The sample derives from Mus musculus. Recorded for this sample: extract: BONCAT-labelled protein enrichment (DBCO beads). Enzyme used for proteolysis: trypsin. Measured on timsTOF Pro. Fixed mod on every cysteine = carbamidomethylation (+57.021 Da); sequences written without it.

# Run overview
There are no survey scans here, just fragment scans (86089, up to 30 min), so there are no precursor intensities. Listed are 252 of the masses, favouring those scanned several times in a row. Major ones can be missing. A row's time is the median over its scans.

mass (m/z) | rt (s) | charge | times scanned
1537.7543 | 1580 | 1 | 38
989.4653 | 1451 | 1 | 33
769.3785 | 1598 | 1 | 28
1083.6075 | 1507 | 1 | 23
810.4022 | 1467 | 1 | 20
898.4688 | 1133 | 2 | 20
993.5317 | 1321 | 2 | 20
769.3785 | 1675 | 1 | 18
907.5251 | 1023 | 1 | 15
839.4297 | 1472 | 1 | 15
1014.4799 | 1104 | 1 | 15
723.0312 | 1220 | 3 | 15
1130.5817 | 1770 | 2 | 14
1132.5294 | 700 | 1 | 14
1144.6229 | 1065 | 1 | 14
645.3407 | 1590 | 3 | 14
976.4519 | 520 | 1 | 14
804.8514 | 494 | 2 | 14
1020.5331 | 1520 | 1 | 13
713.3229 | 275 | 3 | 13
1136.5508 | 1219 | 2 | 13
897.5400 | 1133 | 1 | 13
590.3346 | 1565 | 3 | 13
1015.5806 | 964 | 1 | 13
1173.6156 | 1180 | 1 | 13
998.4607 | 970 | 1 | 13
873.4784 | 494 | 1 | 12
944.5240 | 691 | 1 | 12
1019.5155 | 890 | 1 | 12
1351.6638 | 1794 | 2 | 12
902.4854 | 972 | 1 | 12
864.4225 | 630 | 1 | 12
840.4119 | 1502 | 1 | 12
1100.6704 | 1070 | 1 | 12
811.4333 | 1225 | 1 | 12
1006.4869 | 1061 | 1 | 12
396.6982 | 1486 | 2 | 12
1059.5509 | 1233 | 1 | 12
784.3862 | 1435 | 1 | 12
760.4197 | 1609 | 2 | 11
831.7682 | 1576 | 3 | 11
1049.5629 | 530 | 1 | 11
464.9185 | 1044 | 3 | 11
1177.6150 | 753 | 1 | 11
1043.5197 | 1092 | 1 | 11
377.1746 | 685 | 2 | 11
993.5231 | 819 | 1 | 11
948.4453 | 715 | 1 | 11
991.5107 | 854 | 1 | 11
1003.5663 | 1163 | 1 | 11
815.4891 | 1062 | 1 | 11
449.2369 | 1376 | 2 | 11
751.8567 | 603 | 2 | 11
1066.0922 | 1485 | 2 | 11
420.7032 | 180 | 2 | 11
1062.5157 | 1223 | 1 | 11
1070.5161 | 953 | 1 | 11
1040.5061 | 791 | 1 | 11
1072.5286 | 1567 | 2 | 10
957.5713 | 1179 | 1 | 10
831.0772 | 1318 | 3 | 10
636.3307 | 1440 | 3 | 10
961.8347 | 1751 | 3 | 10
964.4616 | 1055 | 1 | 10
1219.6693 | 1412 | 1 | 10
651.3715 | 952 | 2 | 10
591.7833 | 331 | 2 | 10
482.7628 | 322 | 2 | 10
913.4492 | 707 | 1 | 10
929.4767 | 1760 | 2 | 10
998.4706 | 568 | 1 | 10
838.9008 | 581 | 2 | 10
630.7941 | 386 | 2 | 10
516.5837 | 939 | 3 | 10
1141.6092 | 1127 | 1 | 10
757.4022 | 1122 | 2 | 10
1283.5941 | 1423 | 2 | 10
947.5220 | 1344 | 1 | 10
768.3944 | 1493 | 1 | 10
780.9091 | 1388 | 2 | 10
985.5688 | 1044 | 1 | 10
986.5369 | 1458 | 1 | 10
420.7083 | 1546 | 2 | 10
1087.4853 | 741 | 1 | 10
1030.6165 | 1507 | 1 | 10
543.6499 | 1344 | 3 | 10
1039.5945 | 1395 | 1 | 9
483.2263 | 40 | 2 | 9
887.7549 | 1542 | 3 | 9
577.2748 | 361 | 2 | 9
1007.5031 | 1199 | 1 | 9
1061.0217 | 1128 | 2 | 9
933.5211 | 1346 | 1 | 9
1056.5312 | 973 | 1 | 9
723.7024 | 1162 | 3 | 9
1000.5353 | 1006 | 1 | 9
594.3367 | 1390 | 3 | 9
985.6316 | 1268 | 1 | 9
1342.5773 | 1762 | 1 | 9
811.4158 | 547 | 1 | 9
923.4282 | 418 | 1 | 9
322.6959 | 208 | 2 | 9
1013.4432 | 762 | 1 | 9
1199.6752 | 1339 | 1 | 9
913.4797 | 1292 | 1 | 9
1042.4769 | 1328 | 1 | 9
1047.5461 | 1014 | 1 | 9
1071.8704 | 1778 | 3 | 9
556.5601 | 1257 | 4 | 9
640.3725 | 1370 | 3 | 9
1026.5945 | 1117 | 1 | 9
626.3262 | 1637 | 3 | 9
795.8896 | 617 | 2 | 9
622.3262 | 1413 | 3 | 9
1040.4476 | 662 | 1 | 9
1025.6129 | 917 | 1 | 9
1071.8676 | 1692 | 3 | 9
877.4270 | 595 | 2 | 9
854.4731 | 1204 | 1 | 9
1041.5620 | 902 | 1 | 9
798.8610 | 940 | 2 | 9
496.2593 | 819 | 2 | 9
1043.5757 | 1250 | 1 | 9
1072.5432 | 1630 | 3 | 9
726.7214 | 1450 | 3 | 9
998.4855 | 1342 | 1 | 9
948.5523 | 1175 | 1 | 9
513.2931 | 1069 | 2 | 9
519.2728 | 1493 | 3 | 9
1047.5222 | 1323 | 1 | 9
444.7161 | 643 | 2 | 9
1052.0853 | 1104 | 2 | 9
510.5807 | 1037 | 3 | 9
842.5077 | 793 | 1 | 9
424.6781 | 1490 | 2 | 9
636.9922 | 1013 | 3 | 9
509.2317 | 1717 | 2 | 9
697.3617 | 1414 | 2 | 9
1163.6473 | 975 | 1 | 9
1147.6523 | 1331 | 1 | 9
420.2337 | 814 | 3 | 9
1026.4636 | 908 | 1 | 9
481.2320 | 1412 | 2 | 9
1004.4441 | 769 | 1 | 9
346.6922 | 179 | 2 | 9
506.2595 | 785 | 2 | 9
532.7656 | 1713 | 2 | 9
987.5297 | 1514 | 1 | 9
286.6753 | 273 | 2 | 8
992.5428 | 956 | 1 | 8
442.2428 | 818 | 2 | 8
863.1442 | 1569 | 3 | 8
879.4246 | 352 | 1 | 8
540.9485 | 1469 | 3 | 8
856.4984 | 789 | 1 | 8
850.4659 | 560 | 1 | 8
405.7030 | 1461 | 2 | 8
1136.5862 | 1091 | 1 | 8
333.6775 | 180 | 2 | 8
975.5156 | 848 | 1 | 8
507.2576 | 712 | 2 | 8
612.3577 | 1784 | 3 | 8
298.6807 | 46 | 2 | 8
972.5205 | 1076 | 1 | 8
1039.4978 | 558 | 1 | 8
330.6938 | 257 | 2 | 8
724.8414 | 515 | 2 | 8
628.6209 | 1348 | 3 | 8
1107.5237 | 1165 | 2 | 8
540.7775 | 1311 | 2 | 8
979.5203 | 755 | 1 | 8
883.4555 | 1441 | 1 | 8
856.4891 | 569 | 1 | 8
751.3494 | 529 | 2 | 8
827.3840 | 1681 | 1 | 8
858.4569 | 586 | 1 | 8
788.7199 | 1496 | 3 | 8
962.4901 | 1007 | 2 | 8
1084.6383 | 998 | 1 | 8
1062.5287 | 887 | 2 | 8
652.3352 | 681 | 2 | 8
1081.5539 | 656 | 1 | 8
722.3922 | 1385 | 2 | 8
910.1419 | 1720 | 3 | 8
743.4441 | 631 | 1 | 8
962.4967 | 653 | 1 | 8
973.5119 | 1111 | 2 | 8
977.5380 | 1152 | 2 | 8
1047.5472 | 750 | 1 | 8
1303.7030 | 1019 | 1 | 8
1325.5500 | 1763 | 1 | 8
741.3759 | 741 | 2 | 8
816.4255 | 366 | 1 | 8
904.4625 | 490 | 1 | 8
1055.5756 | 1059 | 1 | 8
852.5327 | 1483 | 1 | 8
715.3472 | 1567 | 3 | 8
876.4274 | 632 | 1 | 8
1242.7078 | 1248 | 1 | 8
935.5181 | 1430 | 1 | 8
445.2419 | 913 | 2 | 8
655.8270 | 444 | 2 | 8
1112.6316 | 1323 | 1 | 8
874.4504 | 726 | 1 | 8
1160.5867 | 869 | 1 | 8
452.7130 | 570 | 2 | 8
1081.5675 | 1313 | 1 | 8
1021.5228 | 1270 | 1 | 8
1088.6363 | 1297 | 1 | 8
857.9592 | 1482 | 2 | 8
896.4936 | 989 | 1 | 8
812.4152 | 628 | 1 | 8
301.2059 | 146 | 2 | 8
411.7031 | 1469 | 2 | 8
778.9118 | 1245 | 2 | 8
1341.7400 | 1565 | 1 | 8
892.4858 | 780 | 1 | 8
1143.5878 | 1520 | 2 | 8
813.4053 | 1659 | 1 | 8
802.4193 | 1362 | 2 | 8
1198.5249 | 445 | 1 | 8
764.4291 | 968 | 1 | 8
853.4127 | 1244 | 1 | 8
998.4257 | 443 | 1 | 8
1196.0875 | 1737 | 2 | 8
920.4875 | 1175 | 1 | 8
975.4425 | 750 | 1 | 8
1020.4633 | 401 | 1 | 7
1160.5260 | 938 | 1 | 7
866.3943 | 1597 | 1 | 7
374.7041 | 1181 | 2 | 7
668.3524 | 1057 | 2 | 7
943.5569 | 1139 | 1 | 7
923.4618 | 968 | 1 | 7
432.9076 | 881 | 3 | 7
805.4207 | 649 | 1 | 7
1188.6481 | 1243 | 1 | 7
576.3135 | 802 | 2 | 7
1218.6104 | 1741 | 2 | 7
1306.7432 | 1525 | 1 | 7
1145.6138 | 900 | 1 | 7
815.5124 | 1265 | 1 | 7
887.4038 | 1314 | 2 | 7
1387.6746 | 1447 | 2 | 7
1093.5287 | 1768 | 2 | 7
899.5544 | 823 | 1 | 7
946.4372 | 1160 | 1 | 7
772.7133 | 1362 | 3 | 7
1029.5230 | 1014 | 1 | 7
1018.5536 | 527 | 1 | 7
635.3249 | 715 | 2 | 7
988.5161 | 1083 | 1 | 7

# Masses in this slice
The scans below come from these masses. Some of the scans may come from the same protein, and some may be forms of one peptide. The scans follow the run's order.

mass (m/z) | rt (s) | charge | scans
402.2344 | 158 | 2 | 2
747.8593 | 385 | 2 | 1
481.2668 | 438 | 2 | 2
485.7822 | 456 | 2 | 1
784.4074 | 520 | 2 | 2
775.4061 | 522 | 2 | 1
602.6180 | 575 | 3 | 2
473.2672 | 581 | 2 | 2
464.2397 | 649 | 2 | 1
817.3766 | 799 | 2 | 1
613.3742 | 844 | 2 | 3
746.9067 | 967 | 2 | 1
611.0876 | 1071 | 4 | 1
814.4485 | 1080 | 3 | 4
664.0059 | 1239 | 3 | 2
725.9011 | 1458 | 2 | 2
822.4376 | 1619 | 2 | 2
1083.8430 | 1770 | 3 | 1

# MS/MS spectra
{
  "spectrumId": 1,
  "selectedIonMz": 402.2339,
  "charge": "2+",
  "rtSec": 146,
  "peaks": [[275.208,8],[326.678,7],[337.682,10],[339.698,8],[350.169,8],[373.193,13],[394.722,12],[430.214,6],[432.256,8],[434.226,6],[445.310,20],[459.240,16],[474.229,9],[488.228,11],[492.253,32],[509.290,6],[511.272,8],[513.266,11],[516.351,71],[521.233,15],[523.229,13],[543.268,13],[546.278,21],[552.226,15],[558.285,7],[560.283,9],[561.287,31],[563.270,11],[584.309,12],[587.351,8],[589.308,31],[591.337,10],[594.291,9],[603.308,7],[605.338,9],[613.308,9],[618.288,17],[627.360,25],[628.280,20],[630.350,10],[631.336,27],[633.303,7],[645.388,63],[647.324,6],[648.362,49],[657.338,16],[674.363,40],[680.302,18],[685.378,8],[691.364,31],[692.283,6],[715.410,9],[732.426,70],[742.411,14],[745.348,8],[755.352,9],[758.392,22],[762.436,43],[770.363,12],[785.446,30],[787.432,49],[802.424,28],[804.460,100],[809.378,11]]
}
Candidates:
* ASEAAVKK - 98%
Protein: AP2-associated protein kinase 1 (Aak1, Q3UHJ0)
Labelled peaks:
275.208 → y2
445.310 → y4
516.351 → y5
645.388 → y6
732.426 → y7

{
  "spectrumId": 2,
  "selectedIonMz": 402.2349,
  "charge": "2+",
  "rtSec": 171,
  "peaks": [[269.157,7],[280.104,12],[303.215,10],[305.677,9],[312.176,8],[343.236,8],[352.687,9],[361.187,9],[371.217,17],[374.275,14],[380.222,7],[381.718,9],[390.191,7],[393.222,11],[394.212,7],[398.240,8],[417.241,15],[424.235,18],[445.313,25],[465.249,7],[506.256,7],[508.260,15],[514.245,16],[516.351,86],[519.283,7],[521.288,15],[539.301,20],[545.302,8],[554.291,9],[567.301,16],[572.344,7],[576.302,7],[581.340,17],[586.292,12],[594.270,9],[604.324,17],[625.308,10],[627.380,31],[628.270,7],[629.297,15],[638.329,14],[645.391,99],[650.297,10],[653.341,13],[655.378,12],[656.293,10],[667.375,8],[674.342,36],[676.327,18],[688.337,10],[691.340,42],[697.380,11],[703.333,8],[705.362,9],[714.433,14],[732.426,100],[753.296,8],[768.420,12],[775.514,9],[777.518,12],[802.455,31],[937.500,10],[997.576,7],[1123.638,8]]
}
The same precursor as scan 1 and at about the same time. Shared peaks include scan 1's y4, y5, y6 and y7.
Candidates:
* ASEAAVKK - 99%
Protein: AP2-associated protein kinase 1 (Aak1, Q3UHJ0)
Labelled peaks:
374.275 → y3
445.313 → y4
516.351 → y5
645.391 → y6
732.426 → y7
627.380 → y6-18

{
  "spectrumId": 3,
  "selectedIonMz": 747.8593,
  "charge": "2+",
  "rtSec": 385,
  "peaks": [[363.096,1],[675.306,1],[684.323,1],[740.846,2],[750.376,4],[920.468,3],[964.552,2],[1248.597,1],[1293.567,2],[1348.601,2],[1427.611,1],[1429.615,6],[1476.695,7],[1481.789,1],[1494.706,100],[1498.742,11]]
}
Candidates:
* SCDLVGEKDKESK - 90%
Protein: Cation-dependent mannose-6-phosphate receptor (M6pr, P24668)
Labelled peaks:
920.468 → y8
363.096 → b3
1348.601 → b12
1494.706 → precursor

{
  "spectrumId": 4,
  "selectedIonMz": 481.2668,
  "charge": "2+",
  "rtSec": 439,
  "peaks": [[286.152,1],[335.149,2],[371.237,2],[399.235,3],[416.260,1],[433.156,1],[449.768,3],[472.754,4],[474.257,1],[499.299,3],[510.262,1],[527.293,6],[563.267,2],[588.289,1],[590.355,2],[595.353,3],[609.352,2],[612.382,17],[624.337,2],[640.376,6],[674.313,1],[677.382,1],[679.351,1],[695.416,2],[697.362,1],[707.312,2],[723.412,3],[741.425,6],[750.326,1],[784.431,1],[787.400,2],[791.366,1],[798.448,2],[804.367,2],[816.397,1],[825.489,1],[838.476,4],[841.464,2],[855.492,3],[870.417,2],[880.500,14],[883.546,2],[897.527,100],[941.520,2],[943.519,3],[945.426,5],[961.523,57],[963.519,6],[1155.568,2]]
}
Candidates:
* REIQIM[+15.9949]R - 45%
* RELQIM[+15.9949]R - 45%
These differ only by I and L, which have the same mass.
Protein: AP2-associated protein kinase 1 (Aak1, Q3UHJ0) (or a close relative)
Labelled peaks under the best match:
286.152 → b2
399.235 → b3
527.293 → b4
640.376 → b5
741.425 → y6-64
510.262 → b4-17
723.412 → b6-64
371.237 → a3
499.299 → a4
612.382 → a5
472.754 → precursor-17^2+
961.523 → precursor

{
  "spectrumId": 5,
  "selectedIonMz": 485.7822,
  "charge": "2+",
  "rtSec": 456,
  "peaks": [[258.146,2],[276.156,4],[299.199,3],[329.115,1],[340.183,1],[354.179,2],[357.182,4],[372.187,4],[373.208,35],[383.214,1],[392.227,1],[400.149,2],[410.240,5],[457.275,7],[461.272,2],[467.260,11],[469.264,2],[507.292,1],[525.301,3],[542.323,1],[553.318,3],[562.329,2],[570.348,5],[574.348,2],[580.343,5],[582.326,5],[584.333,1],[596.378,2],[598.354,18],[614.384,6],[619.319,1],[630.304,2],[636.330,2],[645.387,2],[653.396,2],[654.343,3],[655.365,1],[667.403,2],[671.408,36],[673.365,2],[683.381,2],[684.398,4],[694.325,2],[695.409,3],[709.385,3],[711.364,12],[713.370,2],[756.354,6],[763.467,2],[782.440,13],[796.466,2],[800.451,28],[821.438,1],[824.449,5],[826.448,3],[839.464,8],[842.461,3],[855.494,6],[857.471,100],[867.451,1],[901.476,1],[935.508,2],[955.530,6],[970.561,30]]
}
Candidates:
* LGEGKLPEK - 99%
Protein: AP2-associated protein kinase 1 (Aak1, Q3UHJ0)
Labelled peaks:
276.156 → y2
373.208 → y3
614.384 → y5
671.408 → y6
800.451 → y7
857.471 → y8
598.354 → b6
695.409 → b7
824.449 → b8
258.146 → y2-18
469.264 → y4-17
596.378 → y5-18
653.396 → y6-18
782.440 → y7-18
839.464 → y8-18
467.260 → b5-18
580.343 → b6-18
970.561 → precursor
372.187 → int. GEGK

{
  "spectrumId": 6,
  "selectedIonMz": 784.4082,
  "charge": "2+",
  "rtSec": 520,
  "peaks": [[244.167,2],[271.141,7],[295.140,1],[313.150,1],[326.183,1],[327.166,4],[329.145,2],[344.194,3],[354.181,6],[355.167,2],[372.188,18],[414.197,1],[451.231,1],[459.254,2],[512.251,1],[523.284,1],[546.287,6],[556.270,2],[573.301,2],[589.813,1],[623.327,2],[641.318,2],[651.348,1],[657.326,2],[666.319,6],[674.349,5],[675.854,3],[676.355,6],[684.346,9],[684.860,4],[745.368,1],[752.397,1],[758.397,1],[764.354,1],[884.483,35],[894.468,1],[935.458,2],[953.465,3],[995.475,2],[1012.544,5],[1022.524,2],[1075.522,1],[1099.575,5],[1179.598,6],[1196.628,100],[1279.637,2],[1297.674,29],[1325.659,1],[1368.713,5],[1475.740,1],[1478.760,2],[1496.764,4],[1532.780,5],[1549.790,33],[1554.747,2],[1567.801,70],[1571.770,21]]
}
Candidates:
* AQATPSQPLQSSQPK - 99%
Protein: AP2-associated protein kinase 1 (Aak1, Q3UHJ0)
Labelled peaks:
244.167 → y2
459.254 → y4
546.287 → y5
674.349 → y6
884.483 → y8
1012.544 → y9
1099.575 → y10
1196.628 → y11
1297.674 → y12
1368.713 → y13
684.860 → y13^2+
1496.764 → y14
271.141 → b3
372.188 → b4
556.270 → b6
894.468 → b9
1022.524 → b10
657.326 → y6-17
1179.598 → y11-17
589.813 → y11-18^2+
675.854 → y13-18^2+
1478.760 → y14-18
354.181 → b4-18
451.231 → b5-18
666.319 → b7-18
764.354 → b8-17
344.194 → a4
1567.801 → precursor
295.140 → int. PSQ-18
313.150 → int. PSQ
414.197 → int. TPSQ
523.284 → int. PSQPL
651.348 → int. PSQPLQ

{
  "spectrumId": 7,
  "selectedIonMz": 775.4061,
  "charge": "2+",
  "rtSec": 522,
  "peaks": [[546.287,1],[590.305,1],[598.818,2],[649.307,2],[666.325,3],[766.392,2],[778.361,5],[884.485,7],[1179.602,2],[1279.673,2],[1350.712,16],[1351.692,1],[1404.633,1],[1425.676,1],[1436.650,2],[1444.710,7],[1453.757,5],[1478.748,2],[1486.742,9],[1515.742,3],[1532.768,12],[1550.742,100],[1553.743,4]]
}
Candidates:
* AQAT[-18.0106]PSQPLQSSQPK - 40%
Protein: AP2-associated protein kinase 1 (Aak1, Q3UHJ0), if the peptide is right
Labelled peaks:
546.287 → y5
884.485 → y8
598.818 → y11^2+
1279.673 → y12
1350.712 → y13
1478.748 → y14
666.325 → b7
1179.602 → y11-17
590.305 → y11-17^2+
766.392 → precursor-18^2+

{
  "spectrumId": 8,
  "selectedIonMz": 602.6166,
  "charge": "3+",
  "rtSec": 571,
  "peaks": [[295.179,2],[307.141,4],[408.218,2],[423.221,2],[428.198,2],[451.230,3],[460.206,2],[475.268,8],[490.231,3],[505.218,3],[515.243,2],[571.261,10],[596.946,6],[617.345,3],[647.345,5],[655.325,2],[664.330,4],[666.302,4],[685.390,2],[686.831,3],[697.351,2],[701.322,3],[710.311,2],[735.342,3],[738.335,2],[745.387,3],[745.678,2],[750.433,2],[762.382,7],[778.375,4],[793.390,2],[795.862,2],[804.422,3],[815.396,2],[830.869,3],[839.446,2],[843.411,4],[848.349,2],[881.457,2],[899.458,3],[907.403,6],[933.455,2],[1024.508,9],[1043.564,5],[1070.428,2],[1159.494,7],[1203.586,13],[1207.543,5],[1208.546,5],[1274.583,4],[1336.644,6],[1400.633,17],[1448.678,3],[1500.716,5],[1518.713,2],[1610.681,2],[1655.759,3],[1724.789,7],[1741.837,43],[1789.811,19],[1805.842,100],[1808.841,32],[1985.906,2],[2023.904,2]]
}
Candidates:
* RM[+15.9949]FVNNEHDLQVCK - 99%
Protein: AP2-associated protein kinase 1 (Aak1, Q3UHJ0)
Labelled peaks:
307.141 → y2
647.345 → y5
762.382 → y6
899.458 → y7
664.330 → b5
778.375 → b6
907.403 → b7
1159.494 → b9
1400.633 → b11
843.411 → b7-64
1336.644 → b11-64
423.221 → a3
596.946 → precursor-17^3+
1805.842 → precursor

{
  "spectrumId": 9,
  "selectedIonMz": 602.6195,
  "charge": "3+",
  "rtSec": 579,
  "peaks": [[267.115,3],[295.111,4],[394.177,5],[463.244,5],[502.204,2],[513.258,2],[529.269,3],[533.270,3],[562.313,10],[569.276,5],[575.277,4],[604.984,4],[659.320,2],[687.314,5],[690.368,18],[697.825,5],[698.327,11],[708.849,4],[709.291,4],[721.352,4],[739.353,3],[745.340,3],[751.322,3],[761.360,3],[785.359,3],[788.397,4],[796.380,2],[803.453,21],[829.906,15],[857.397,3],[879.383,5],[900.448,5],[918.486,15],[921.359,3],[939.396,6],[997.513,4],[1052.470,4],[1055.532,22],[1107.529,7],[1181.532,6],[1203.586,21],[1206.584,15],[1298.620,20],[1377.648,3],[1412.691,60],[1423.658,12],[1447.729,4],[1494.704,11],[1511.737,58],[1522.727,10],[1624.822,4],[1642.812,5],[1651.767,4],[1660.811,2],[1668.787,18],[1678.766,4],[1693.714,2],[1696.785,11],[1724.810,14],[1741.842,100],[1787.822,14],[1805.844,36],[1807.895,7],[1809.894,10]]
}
Candidates:
* M[+15.9949]FVNNEHDLQVCKR - 99%
Protein: AP2-associated protein kinase 1 (Aak1, Q3UHJ0)
Labelled peaks:
463.244 → y3
562.313 → y4
690.368 → y5
803.453 → y6
918.486 → y7
1055.532 → y8
1298.620 → y10
1412.691 → y11
1511.737 → y12
829.906 → y13^2+
295.111 → b2
394.177 → b3
751.322 → b6
502.204 → b8^2+
697.825 → y11-18^2+
698.327 → y11-17^2+
1494.704 → y12-17
687.314 → b6-64
939.396 → b8-64
267.115 → a2
1805.844 → precursor

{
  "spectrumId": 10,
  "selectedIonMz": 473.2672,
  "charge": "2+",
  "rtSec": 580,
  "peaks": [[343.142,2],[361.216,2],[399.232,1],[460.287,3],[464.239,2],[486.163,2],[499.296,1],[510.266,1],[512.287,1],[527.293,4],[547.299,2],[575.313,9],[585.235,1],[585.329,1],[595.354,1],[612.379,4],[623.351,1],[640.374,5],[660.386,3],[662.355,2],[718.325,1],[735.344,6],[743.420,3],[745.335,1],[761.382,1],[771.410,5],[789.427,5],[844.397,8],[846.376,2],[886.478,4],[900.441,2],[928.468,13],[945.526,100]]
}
Candidates:
* REIQIMR - 45%
* RELQIMR - 45%
These differ only by I and L, which have the same mass.
Protein: AP2-associated protein kinase 1 (Aak1, Q3UHJ0) (or a close relative)
Labelled peaks under the best match:
547.299 → y4
660.386 → y5
789.427 → y6
399.232 → b3
527.293 → b4
640.374 → b5
771.410 → b6
510.266 → b4-17
623.351 → b5-17
499.296 → a4
612.379 → a5
743.420 → a6
945.526 → precursor

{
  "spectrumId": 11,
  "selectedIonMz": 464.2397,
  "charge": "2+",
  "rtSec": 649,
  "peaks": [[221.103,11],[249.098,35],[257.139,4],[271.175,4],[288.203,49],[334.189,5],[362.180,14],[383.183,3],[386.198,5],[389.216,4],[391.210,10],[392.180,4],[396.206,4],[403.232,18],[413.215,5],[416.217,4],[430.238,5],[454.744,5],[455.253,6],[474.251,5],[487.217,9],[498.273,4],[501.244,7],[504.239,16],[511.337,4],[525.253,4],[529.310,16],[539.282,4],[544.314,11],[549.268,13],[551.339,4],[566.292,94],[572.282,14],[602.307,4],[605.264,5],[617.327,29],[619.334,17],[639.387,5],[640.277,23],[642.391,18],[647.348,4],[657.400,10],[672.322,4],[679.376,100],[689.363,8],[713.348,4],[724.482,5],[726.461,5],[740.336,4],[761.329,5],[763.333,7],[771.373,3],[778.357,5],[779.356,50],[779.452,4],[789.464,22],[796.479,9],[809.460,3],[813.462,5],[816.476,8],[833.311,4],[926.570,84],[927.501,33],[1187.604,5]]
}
Candidates:
* [-17.0265]-QHLYDIR - 35%
* [-17.0265]-QHLDYIR - 35%
The order of two neighbouring residues is in doubt.
Labelled peaks under the best match:
288.203 → y2
403.232 → y3
566.292 → y4
679.376 → y5
249.098 → b2
362.180 → b3
525.253 → b4
640.277 → b5
271.175 → y2-17
386.198 → y3-17
549.268 → y4-17
221.103 → a2
334.189 → a3
392.180 → int. LYD

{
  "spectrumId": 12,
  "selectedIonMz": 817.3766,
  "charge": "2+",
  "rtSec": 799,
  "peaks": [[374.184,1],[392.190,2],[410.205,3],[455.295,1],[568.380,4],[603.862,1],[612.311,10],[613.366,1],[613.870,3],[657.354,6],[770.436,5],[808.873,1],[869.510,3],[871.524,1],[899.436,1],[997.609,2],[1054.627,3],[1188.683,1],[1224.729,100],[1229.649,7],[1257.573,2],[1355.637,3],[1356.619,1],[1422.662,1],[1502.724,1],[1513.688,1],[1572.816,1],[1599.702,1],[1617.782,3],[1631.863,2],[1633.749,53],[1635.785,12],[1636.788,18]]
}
Candidates:
* MFVNNEHDLQVCK - 90%
Protein: AP2-associated protein kinase 1 (Aak1, Q3UHJ0)
Labelled peaks:
899.436 → y7
1355.637 → y11
1502.724 → y12
808.873 → precursor-17^2+
1633.749 → precursor

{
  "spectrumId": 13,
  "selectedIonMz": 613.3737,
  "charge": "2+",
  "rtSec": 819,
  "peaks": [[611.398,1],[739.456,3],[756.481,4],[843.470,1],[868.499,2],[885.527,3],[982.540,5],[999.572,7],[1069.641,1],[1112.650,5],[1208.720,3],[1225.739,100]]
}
Candidates:
* IINEGAAILRR - 90%
Protein: Serine/threonine-protein phosphatase 2B catalytic subunit beta isoform (Ppp3cb, P48453)
Labelled peaks:
756.481 → y7
885.527 → y8
999.572 → y9
1112.650 → y10
611.398 → y5-17
739.456 → y7-17
868.499 → y8-17
982.540 → y9-17
1225.739 → precursor

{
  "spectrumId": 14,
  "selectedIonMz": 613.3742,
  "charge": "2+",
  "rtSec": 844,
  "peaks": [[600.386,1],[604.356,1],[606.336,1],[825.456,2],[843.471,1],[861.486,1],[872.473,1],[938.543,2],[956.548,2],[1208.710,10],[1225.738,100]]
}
Candidates:
* RIINEGAAILR - 90%
Protein: Serine/threonine-protein phosphatase 2B catalytic subunit beta isoform (Ppp3cb, P48453)
Labelled peaks:
600.386 → y6
843.471 → y8
956.548 → y9
825.456 → b8
938.543 → b9
604.356 → precursor-18^2+
1225.738 → precursor

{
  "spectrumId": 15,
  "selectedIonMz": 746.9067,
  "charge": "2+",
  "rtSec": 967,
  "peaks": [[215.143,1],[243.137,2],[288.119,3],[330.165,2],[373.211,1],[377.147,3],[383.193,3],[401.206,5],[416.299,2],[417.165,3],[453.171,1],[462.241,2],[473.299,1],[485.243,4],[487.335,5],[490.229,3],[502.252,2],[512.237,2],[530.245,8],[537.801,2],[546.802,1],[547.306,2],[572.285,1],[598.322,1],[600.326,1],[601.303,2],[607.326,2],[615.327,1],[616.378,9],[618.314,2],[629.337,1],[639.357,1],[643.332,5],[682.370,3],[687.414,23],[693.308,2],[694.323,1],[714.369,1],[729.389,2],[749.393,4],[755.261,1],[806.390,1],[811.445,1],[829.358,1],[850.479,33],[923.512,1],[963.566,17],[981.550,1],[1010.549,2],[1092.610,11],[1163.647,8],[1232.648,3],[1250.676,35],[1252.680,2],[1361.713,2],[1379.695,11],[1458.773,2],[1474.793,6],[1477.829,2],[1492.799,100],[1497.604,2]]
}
Candidates:
* LESAELYAEAIKR - 99%
Protein: Large ribosomal subunit protein mL40 (Mrpl40, Q9Z2Q5)
Labelled peaks:
416.299 → y3
487.335 → y4
616.378 → y5
687.414 → y6
850.479 → y7
963.566 → y8
1092.610 → y9
546.802 → y9^2+
1163.647 → y10
1250.676 → y11
1379.695 → y12
243.137 → b2
330.165 → b3
401.206 → b4
530.245 → b5
643.332 → b6
806.390 → b7
537.801 → y9-18^2+
1232.648 → y11-18
1361.713 → y12-18
383.193 → b4-18
512.237 → b5-18
215.143 → a2
373.211 → a4
502.252 → a5
1492.799 → precursor
288.119 → int. ESA
417.165 → int. ESAE

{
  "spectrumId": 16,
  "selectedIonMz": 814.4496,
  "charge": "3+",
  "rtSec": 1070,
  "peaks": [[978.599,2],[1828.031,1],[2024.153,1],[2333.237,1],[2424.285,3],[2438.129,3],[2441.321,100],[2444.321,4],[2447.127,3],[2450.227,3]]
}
Candidates:
* KECPVPNVQNSPIPAKLPEPVK - 60%
Protein: AP2-associated protein kinase 1 (Aak1, Q3UHJ0), if the peptide is right
Labelled peaks:
978.599 → y9
1828.031 → y17
2024.153 → y19
2441.321 → precursor

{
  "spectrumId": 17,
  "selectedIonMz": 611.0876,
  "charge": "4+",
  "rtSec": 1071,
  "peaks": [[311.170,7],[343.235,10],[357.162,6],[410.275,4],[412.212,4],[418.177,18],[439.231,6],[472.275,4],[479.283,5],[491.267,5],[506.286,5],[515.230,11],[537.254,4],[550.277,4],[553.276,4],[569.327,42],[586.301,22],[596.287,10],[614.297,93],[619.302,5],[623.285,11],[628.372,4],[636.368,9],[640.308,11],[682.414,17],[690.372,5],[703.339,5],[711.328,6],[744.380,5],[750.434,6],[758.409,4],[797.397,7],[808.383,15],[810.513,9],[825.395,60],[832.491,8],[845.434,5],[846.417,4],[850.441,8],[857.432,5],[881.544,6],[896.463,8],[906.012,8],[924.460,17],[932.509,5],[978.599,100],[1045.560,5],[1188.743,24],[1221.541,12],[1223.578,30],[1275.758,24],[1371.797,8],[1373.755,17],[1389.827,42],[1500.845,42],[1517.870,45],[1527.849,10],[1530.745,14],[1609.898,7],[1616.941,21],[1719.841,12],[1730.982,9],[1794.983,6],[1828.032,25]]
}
Candidates:
* KECPVPNVQNSPIPAKLPEPVK - 99%
Protein: AP2-associated protein kinase 1 (Aak1, Q3UHJ0)
Labelled peaks:
343.235 → y3
472.275 → y4
569.327 → y5
682.414 → y6
810.513 → y7
881.544 → y8
978.599 → y9
1188.743 → y11
1275.758 → y12
1389.827 → y13
1517.870 → y14
1616.941 → y15
1730.982 → y16
1828.032 → y17
418.177 → b3
515.230 → b4
614.297 → b5
825.395 → b7
924.460 → b8
1371.797 → y13-18
1500.845 → y14-17
750.434 → y14-18^2+
906.012 → y17-17^2+
596.287 → b5-18
586.301 → a5
797.397 → a7
896.463 → a8
311.170 → int. VPN
357.162 → int. CPV
410.275 → int. IPAK
439.231 → int. PNVQ
553.276 → int. PNVQN
636.368 → int. PAKLPE
640.308 → int. PNVQNS

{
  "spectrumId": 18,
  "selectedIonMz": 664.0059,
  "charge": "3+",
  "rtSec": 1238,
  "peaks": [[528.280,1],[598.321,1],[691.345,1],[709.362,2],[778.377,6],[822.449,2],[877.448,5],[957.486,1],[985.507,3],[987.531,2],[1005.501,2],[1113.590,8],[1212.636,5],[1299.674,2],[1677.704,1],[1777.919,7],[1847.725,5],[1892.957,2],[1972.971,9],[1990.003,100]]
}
Candidates:
* PDKRPDIYQVSYFSFK - 99%
Protein: AP2-associated protein kinase 1 (Aak1, Q3UHJ0)
Labelled peaks:
528.280 → y4
691.345 → y5
778.377 → y6
877.448 → y7
1005.501 → y8
1777.919 → y14
1892.957 → y15
709.362 → b6
822.449 → b7
985.507 → b8
1212.636 → b10
1299.674 → b11
1990.003 → precursor

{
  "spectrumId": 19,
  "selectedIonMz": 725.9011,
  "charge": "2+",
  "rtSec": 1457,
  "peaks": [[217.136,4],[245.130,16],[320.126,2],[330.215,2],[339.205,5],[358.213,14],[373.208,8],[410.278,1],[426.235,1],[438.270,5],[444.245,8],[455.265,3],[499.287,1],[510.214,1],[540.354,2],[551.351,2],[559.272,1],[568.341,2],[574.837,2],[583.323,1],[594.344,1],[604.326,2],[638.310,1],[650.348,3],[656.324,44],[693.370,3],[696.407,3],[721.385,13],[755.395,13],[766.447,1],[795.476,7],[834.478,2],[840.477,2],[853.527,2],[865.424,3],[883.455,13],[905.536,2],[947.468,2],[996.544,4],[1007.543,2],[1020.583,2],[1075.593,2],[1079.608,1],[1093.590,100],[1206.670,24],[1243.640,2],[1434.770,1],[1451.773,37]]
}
Candidates:
* PFIPLQVPDAPEK - 99%
Protein: AP2-associated protein kinase 1 (Aak1, Q3UHJ0)
Labelled peaks:
373.208 → y3
444.245 → y4
559.272 → y5
656.324 → y6
755.395 → y7
883.455 → y8
996.544 → y9
1093.590 → y10
1206.670 → y11
245.130 → b2
358.213 → b3
455.265 → b4
696.407 → b6
795.476 → b7
426.235 → y4-18
638.310 → y6-18
217.136 → a2
330.215 → a3
339.205 → int. PLQ
438.270 → int. PLQV
650.348 → int. PLQVPD

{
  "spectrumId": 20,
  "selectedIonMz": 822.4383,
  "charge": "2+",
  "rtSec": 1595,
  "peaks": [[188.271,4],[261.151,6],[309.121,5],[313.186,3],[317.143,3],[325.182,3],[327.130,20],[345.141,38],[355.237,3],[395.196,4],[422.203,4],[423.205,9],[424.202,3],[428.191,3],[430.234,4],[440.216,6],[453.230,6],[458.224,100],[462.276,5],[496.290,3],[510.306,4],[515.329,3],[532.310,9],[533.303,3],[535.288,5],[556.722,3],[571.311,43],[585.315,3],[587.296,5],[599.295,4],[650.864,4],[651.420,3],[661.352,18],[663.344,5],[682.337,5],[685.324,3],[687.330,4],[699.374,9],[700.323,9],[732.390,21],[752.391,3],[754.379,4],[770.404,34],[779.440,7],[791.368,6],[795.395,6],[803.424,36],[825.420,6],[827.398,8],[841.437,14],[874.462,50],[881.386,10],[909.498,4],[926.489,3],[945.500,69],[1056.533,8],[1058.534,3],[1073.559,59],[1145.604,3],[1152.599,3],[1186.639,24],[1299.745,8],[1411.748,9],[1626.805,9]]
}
Candidates:
* [+27.9949]-STQLLQAAAAEASLNK - 90%
Protein: AP2-associated protein kinase 1 (Aak1, Q3UHJ0)
Labelled peaks:
532.310 → y5
661.352 → y6
732.390 → y7
803.424 → y8
874.462 → y9
945.500 → y10
1073.559 → y11
1186.639 → y12
345.141 → b3
458.224 → b4
571.311 → b5
699.374 → b6
770.404 → b7
841.437 → b8
1056.533 → y11-17
585.315 → y12-17^2+
327.130 → b3-18
440.216 → b4-18
682.337 → b6-17
752.391 → b7-18
317.143 → a3
313.186 → int. LQA
355.237 → int. QLL

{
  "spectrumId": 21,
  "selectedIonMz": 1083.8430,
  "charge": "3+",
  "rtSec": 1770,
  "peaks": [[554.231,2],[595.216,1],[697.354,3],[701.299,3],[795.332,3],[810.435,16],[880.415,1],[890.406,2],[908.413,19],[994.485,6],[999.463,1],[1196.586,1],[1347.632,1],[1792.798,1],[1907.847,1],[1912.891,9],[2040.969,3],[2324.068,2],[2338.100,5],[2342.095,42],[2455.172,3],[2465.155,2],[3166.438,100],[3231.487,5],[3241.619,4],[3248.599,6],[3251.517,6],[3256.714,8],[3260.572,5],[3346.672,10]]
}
Candidates:
* LGGS[+79.9663]AESLIPGFQPTQGDAFTTPSFSAGTAEK - 50%
Protein: AP2-associated protein kinase 1 (Aak1, Q3UHJ0), if the peptide is right
Labelled peaks:
994.485 → y10
1196.586 → y12
1912.891 → y19
2040.969 → y20
2342.095 → y23
2455.172 → y24
595.216 → b6
795.332 → b8
908.413 → b9
880.415 → y9-17
2324.068 → y23-18
697.354 → b8-98
810.435 → b9-98
890.406 → b9-18

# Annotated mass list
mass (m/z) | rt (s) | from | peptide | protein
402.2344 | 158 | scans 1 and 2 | ASEAAVKK | Aak1
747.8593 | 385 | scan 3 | SCDLVGEKDKESK | M6pr
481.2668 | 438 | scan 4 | REIQIM[+15.9949]R (I or L uncertain) | Aak1 (or a close relative)
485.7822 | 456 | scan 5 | LGEGKLPEK | Aak1
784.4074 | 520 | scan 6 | AQATPSQPLQSSQPK | Aak1
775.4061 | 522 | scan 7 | AQAT[-18.0106]PSQPLQSSQPK (only a guess) | Aak1, if the peptide is right
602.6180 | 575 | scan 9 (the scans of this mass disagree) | M[+15.9949]FVNNEHDLQVCKR | Aak1
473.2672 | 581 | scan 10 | REIQIMR (I or L uncertain) | Aak1 (or a close relative)
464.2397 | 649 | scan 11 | [-17.0265]-QHLYDIR (only a guess) | -
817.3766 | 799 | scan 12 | MFVNNEHDLQVCK | Aak1
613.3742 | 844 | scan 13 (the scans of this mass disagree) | IINEGAAILRR | Ppp3cb
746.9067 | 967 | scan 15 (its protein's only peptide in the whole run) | LESAELYAEAIKR | Mrpl40 (rests on one peptide)
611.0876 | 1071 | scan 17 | KECPVPNVQNSPIPAKLPEPVK | Aak1
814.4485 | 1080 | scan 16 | KECPVPNVQNSPIPAKLPEPVK (uncertain) | Aak1, if the peptide is right
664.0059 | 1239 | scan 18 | PDKRPDIYQVSYFSFK | Aak1
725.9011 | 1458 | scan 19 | PFIPLQVPDAPEK | Aak1
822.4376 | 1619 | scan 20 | [+27.9949]-STQLLQAAAAEASLNK | Aak1
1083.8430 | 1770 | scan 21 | LGGS[+79.9663]AESLIPGFQPTQGDAFTTPSFSAGTAEK (uncertain) | Aak1, if the peptide is right

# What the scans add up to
- Scans 1, 2, 4, 5, 6, 8, 9, 10, 12, 17, 18, 19 and 20: 11 peptides of AP2-associated protein kinase 1 (Aak1, Q3UHJ0). These scans cover residues 75-95, 298-313, 317-346, 420-434, 650-665, 717-725 and 776-788 of its 959 residues. 1 of the peptides could also come from a close relative. Scans 7, 16 and 21 may belong here too.
- Scans 13 and 14: 2 peptides of Serine/threonine-protein phosphatase 2B catalytic subunit beta isoform (Ppp3cb, P48453). These scans cover residues 72-83 of its 525 residues.